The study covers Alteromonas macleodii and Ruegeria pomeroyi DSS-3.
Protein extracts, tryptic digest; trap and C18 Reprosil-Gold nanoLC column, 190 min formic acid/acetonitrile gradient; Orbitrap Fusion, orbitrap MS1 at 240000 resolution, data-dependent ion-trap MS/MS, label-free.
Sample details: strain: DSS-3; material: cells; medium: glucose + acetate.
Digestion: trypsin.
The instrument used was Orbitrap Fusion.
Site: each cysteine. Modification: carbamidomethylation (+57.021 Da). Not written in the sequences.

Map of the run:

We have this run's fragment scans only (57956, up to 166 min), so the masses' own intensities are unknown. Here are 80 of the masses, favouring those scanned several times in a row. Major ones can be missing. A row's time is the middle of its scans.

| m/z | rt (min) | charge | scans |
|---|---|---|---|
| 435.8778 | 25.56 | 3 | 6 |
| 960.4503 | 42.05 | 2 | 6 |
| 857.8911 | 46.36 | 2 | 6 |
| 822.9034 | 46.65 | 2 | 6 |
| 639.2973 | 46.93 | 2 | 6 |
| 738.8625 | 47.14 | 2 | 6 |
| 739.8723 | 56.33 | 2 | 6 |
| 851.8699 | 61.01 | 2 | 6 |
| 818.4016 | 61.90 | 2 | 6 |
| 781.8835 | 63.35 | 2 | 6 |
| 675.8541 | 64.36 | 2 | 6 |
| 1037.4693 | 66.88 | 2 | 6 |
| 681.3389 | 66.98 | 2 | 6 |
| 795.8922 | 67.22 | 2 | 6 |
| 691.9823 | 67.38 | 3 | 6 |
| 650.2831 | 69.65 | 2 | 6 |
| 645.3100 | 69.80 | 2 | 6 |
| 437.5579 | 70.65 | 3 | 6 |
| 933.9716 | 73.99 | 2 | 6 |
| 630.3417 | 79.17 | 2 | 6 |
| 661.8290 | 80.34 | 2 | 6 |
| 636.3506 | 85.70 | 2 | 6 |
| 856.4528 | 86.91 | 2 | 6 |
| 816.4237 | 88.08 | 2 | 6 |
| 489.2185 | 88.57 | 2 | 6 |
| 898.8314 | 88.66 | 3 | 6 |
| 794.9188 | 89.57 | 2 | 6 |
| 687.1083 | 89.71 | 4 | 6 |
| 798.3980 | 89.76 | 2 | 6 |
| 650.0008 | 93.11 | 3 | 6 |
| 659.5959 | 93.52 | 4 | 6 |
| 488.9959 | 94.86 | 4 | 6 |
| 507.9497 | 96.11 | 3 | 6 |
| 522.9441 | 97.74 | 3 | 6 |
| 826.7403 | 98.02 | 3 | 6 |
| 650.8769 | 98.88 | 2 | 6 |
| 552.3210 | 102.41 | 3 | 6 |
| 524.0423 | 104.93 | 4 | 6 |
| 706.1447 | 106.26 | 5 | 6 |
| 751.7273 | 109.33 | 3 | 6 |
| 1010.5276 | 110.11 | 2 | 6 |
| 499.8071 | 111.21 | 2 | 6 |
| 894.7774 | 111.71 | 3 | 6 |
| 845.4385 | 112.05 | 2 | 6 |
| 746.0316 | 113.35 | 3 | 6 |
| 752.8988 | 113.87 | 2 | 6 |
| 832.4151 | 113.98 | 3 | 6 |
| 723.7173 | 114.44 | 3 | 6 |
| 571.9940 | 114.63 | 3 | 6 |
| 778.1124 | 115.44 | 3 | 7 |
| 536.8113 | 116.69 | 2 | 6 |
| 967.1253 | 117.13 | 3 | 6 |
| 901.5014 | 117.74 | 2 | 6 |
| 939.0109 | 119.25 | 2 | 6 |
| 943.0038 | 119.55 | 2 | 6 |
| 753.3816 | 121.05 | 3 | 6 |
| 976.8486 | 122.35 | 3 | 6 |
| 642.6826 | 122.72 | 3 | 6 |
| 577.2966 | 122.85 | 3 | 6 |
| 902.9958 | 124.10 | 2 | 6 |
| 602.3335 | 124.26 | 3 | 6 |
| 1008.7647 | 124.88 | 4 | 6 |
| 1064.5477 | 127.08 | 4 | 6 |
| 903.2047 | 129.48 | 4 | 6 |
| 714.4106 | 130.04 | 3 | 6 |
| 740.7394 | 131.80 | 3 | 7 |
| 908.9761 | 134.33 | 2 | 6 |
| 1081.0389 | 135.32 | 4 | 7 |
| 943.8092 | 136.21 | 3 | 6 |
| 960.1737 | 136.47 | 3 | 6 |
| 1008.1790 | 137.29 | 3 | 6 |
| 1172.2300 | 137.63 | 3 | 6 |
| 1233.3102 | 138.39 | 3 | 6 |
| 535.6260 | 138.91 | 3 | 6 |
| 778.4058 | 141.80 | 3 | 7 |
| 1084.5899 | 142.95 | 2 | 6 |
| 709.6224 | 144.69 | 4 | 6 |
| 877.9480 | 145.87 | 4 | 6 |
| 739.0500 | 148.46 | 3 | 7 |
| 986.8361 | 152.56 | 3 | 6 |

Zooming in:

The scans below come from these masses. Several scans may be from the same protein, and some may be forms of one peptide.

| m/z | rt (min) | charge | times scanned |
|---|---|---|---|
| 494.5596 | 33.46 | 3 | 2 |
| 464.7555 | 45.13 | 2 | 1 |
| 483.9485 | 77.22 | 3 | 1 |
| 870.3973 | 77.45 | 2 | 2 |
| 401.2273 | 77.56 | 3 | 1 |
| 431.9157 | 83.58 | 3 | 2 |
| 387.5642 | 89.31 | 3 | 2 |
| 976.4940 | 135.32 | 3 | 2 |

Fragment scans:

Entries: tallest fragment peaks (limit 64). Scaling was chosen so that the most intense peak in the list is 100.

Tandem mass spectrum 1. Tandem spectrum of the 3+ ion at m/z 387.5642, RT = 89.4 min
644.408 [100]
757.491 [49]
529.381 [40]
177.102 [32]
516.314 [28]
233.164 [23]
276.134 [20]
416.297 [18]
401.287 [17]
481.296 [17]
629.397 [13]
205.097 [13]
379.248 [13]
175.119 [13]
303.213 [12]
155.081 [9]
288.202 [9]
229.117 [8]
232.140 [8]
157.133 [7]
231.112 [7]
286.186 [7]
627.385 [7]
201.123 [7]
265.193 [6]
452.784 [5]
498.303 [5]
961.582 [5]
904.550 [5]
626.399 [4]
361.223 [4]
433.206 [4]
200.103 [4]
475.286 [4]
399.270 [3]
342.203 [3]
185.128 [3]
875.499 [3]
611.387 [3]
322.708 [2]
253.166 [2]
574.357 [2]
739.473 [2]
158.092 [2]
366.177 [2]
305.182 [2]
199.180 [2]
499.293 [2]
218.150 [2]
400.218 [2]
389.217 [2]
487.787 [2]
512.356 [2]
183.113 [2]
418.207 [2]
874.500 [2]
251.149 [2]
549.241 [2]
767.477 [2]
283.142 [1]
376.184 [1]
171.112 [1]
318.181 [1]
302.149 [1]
Putative IDs:
#1 GAAGFIDLIRK (very high)
Fragment matches:
177.102: internal-GF-CO
200.103: b3
201.123: internal-ID-CO
205.097: internal-GF
229.117: internal-ID
265.193: y4++
276.134: internal-AGF
286.186: y2-NH3
303.213: y2
318.181: internal-GFI
322.708: y5++
342.203: internal-IDL
376.184: internal-FID
379.248: y6++
389.217: internal-AGFI
399.270: y3-NH3
416.297: y3
433.206: internal-GFID
452.784: y7++
481.296: y8++
498.303: internal-DLIR
512.356: y4-NH3
529.381: y4
626.399: y5-H2O
627.385: y5-NH3
644.408: y5
757.491: y6
961.582: y8

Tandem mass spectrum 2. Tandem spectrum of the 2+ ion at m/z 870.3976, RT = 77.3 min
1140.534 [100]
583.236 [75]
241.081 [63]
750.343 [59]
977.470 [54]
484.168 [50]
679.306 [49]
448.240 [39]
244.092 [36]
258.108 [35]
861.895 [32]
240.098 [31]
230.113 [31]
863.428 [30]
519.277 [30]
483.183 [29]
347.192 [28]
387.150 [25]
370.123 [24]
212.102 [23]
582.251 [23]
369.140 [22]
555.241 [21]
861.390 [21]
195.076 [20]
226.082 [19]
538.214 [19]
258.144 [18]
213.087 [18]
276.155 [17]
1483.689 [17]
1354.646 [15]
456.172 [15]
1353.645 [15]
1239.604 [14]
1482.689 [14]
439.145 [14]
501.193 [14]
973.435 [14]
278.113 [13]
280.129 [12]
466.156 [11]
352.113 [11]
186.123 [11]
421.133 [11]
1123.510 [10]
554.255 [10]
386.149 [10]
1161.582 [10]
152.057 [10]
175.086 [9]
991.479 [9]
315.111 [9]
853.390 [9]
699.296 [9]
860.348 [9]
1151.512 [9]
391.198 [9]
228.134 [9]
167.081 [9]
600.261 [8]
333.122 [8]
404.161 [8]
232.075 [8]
Putative IDs:
#1 QEENVYNLACATAEK (very high)
Fragment matches:
226.082: internal-EN-H2O
228.134: internal-NL
230.113: a2
232.075: internal-AC
240.098: b2-H2O
241.081: b2-NH3
244.092: internal-EN
258.108: b2
258.144: y2-H2O
276.155: y2
278.113: internal-YN
315.111: internal-CAT-H2O
333.122: internal-CAT
347.192: y3
369.140: b3-H2O
370.123: b3-NH3
387.150: b3
391.198: internal-YNL
404.161: internal-ACAT
448.240: y4
483.183: b4-H2O
484.168: b4-NH3
501.193: b4
519.277: y5
582.251: b5-H2O
583.236: b5-NH3
600.261: b5
679.306: y6
750.343: y7
860.348: b7-NH3
861.390: prec-H2O++
861.895: prec-H2O++ isotope
863.428: y8
977.470: y9
1123.510: y10-NH3
1140.534: y10
1239.604: y11
1353.645: y12
1354.646: y12 isotope
1482.689: y13
1483.689: y13 isotope

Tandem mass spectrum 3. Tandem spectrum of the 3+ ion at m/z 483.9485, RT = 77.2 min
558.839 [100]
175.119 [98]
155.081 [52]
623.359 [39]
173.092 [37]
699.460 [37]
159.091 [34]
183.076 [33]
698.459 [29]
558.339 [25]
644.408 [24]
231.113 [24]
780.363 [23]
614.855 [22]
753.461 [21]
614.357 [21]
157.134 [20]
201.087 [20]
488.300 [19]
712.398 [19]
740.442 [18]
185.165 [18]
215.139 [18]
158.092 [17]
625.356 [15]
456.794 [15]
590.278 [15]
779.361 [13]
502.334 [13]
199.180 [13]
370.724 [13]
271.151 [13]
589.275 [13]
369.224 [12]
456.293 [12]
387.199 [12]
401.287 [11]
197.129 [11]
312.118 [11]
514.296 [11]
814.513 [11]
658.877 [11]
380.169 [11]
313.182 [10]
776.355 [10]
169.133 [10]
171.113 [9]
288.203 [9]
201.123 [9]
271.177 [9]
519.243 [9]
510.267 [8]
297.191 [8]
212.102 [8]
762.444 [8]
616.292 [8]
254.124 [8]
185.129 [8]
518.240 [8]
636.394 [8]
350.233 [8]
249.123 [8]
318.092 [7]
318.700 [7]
Putative IDs:
#1 RFIAHLPTPLER (high)
Fragment matches:
158.092: y1-NH3
175.119: y1
313.182: b5++
488.300: b4
514.296: y4
625.356: b5
712.398: y6

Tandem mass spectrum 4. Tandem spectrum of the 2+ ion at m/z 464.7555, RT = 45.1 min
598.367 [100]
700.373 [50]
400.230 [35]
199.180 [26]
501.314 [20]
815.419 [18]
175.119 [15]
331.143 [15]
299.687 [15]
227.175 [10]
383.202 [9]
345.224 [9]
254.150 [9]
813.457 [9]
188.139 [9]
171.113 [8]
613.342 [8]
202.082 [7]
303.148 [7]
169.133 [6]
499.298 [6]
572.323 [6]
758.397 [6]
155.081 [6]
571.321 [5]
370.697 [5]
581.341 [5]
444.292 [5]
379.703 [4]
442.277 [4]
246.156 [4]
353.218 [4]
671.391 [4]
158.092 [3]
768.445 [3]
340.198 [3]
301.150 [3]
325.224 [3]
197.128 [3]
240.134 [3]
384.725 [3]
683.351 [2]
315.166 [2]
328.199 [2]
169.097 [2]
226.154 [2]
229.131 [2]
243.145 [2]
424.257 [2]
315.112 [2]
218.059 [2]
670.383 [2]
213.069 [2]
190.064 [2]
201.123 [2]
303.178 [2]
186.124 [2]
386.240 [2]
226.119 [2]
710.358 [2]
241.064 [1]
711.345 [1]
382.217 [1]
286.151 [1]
Putative IDs:
#1 LGCPGVVAR (very high)
Fragment matches:
155.081: internal-PG
158.092: y1-NH3
171.113: b2
175.119: y1
190.064: internal-GC-CO
218.059: internal-GC
229.131: y2-NH3
246.156: y2
254.150: internal-PGV
299.687: y6++
303.148: a3
315.112: internal-GCP
328.199: y3-NH3
331.143: b3
345.224: y3
353.218: internal-PGVV
379.703: y7++
424.257: internal-PGVVA
444.292: y4
501.314: y5
581.341: y6-NH3
598.367: y6
683.351: b7
758.397: y7
815.419: y8
Probably mixed in: ILSNVPAGR, charge 2, m/z 463.77; its peaks: b2 227.175, y3 303.178, y4 400.230, y5 499.298, y6 613.342, y7 700.373, y8 813.457

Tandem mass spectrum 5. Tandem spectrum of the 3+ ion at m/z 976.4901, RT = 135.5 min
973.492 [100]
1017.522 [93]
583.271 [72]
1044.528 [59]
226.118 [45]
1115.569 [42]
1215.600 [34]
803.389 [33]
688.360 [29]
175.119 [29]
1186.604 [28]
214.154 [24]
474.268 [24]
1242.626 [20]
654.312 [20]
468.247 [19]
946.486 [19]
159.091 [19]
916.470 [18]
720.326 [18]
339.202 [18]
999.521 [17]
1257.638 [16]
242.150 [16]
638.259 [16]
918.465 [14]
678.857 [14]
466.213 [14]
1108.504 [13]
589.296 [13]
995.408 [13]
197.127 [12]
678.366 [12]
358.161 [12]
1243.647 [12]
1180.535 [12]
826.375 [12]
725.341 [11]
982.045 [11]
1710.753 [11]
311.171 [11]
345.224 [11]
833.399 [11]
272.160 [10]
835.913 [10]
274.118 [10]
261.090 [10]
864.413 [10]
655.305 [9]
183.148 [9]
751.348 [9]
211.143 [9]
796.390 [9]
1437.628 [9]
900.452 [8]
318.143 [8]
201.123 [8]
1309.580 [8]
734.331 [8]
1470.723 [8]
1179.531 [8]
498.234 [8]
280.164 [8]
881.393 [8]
Putative IDs:
#1 VPTVYGTDLAPQLEDAAAAAGLDVDEAVR (very high)
Fragment matches:
175.119: y1
197.127: b2
201.123: internal-TV
226.118: internal-PQ
280.164: b3-H2O
339.202: internal-PQL
345.224: y3
358.161: internal-LED
468.247: internal-PQLE
474.268: y4
583.271: internal-PQLED
589.296: y5
654.312: internal-PQLEDA
688.360: y6
803.389: y7
833.399: b8
916.470: y8
946.486: b9
973.492: y9
1017.522: b10
1044.528: y10
1115.569: y11
1186.604: y12
1242.626: b12
1257.638: y13
Probably mixed in: QISWEQAIDEIGDGMMK, charge 2, m/z 975.95; its peaks: b2 242.150, y4 466.213, y6 638.259, y7 751.348, y9 995.408, y10 1108.504, y11 1179.531

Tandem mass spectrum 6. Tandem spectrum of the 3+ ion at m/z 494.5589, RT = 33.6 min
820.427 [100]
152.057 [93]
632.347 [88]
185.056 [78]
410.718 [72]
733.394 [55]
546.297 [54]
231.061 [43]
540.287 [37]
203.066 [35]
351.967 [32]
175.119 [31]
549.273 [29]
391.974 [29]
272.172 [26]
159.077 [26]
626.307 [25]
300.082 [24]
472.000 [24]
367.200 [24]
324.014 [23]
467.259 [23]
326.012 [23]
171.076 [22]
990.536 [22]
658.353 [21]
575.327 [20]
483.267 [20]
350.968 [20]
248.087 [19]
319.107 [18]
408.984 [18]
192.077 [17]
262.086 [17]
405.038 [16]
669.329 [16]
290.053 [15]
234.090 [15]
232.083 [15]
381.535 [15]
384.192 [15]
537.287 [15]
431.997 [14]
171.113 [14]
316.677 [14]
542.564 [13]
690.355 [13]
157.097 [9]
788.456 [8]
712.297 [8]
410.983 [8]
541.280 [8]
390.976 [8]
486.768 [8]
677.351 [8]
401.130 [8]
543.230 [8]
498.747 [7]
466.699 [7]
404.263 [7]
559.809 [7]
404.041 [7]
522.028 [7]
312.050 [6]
Putative IDs:
#1 DDCTGLSTGGNKTR (very high)
Fragment matches:
159.077: internal-TG
171.113: internal-GL
175.119: y1
203.066: a2
231.061: b2
234.090: internal-CT-CO
262.086: internal-CT
316.677: y6++
319.107: internal-CTG
367.200: y7++
404.263: y3
410.718: y8++
467.259: y9++
486.768: y10-H2O++
537.287: y11-H2O++
546.297: y11++
575.327: y5
626.307: y12++
632.347: y6
733.394: y7
820.427: y8
990.536: y10

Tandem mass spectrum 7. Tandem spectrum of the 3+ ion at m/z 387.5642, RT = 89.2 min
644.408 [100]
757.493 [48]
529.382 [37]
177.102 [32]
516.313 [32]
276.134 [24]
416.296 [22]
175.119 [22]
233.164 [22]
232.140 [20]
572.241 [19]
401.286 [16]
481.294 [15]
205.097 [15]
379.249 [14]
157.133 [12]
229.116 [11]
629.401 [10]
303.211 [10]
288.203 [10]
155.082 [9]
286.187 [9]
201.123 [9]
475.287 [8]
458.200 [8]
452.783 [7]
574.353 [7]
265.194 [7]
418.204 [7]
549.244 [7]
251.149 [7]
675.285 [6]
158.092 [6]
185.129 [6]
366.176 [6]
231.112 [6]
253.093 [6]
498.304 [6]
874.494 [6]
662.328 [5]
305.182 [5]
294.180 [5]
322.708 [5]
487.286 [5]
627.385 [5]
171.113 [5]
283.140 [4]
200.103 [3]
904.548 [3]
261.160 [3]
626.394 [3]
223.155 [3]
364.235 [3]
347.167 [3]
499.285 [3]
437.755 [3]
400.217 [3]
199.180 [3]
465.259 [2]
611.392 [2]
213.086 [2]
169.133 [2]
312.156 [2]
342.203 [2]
Same precursor as scan 1 and at about the same time. Shared peaks include scan 1's y4, y4++, y5, y5++, y6, y6++, y7++ and y8++.
Putative IDs:
#1 GAAGFIDLIRK (very high)
Fragment matches:
177.102: internal-GF-CO
200.103: b3
201.123: internal-ID-CO
205.097: internal-GF
229.116: internal-ID
233.164: internal-FI-CO
261.160: internal-FI
265.194: y4++
276.134: internal-AGF
286.187: y2-NH3
303.211: y2
322.708: y5++
342.203: internal-IDL
379.249: y6++
416.296: y3
452.783: y7++
481.294: y8++
498.304: internal-DLIR
529.382: y4
626.394: y5-H2O
627.385: y5-NH3
644.408: y5
757.493: y6

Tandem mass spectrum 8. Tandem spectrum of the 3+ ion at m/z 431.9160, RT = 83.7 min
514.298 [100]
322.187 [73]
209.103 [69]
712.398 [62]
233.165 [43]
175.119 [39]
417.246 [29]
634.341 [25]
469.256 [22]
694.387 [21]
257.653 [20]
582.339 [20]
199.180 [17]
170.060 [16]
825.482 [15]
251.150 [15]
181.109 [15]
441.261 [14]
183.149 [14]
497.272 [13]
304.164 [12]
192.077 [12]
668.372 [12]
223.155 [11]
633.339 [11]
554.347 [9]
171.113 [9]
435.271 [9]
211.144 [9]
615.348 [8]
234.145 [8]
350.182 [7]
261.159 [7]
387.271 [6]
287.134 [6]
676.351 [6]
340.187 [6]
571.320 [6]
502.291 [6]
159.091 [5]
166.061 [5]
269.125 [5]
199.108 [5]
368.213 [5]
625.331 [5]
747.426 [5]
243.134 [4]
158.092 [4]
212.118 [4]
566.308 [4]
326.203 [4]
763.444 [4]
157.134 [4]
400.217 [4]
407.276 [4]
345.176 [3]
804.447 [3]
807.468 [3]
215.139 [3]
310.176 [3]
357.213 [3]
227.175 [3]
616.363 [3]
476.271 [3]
Relative to scan 3, this peptide measures about 156.10 Da lighter. Recurring here: that scan's y1, y4 and y6. Shifted by that mass: scan 3's b5 to 469.256 (b4 here).
Putative IDs:
#1 FIAHLPTPLER (very high)
Fragment matches:
158.092: y1-NH3
171.113: internal-PT-CO
175.119: y1
181.109: internal-AH-CO
183.149: internal-LP-CO
199.108: internal-PT
209.103: internal-AH
211.144: internal-LP
215.139: internal-LE-CO
223.155: internal-HL-CO
233.165: a2
243.134: internal-LE
251.150: internal-HL
257.653: y4++
261.159: b2
287.134: y2-NH3
304.164: y2
322.187: internal-IAH
340.187: internal-PLE
400.217: y3-NH3
417.246: y3
435.271: internal-IAHL
441.261: a4
469.256: b4
497.272: y4-NH3
514.298: y4
554.347: a5
582.339: b5
615.348: y5
694.387: y6-H2O
712.398: y6
807.468: y7-H2O
825.482: y7

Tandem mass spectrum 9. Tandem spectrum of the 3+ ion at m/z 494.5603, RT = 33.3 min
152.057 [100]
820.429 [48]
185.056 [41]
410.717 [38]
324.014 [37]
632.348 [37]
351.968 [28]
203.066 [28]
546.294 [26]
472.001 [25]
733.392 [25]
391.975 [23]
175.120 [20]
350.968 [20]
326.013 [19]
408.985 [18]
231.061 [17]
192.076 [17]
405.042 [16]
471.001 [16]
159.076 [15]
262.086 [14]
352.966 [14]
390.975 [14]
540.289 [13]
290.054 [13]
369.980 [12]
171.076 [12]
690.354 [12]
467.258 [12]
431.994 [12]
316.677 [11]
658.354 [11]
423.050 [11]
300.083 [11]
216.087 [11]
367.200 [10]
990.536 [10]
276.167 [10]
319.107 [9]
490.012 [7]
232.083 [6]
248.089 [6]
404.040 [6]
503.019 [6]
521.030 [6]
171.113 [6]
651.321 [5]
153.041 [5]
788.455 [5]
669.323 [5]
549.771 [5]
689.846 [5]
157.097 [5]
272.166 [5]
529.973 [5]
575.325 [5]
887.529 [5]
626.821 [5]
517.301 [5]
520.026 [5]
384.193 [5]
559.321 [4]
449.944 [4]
Same precursor as scan 6 and at about the same time. The peaks in common include that scan's y6++, y7, y7++, y8, y8++, y9++, y10 and y11++.
Putative IDs:
#1 DDCTGLSTGGNKTR (very high)
Fragment matches:
175.120: y1
203.066: a2
231.061: b2
276.167: y2
316.677: y6++
319.107: internal-CTG
367.200: y7++
410.717: y8++
467.258: y9++
546.294: y11++
575.325: y5
632.348: y6
733.392: y7
820.429: y8
990.536: y10

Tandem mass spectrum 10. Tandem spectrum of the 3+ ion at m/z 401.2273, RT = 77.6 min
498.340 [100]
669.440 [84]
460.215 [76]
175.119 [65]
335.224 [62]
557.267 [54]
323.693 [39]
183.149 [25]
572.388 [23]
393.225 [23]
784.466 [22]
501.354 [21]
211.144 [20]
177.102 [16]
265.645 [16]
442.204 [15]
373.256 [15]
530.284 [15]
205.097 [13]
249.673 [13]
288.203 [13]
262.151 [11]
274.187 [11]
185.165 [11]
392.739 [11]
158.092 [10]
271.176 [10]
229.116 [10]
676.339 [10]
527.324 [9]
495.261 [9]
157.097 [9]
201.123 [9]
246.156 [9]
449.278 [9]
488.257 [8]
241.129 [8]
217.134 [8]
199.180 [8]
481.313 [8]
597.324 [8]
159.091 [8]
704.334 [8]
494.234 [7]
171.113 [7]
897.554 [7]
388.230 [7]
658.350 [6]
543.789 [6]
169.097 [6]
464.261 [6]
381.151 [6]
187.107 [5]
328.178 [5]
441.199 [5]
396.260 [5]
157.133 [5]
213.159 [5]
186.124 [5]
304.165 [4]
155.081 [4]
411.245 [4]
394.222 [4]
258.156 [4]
Putative IDs:
#1 TRSDPFPLIR (very high)
Fragment matches:
158.092: y1-NH3
175.119: y1
241.129: b2-NH3
249.673: y4++
258.156: b2
271.176: y2-NH3
288.203: y2
442.204: b4-H2O
460.215: b4
481.313: y4-NH3
498.340: y4
557.267: b5
676.339: a6
704.334: b6
Probably mixed in: FGVIDPAKVVR, charge 3, m/z 400.91; its peaks: b2 205.097, y2 274.187, b3 304.165, y3 373.256, y4 501.354, y5 572.388, y6 669.440, y7 784.466, y8 897.554

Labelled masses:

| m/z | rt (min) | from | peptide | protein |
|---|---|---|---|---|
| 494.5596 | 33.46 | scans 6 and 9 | DDCTGLSTGGNKTR | cuyA |
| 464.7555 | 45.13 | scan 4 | LGCPGVVAR | cuyA |
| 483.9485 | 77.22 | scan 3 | RFIAHLPTPLER | cuyA |
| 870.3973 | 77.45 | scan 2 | QEENVYNLACATAEK | cuyA |
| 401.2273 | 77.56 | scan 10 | TRSDPFPLIR | Allophanate hydrolase family protein (Q5LMA2) |
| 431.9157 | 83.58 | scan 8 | FIAHLPTPLER | cuyA |
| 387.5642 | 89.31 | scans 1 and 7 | GAAGFIDLIRK | cuyA |
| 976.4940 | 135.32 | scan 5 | VPTVYGTDLAPQLEDAAAAAGLDVDEAVR | Allophanate hydrolase family protein (Q5LMA2) |

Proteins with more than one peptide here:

- Scans 1, 2, 3, 4, 6, 7, 8 and 9: 6 peptides of L-cysteate sulfo-lyase (cuyA, Q5LL69). These scans cover residues 9-20, 38-51, 227-250 and 294-304 of its 339 residues.
- Scans 5 and 10: 2 peptides of Allophanate hydrolase family protein (SPO3661, Q5LMA2). These scans cover residues 2-11 and 100-128 of its 249 residues.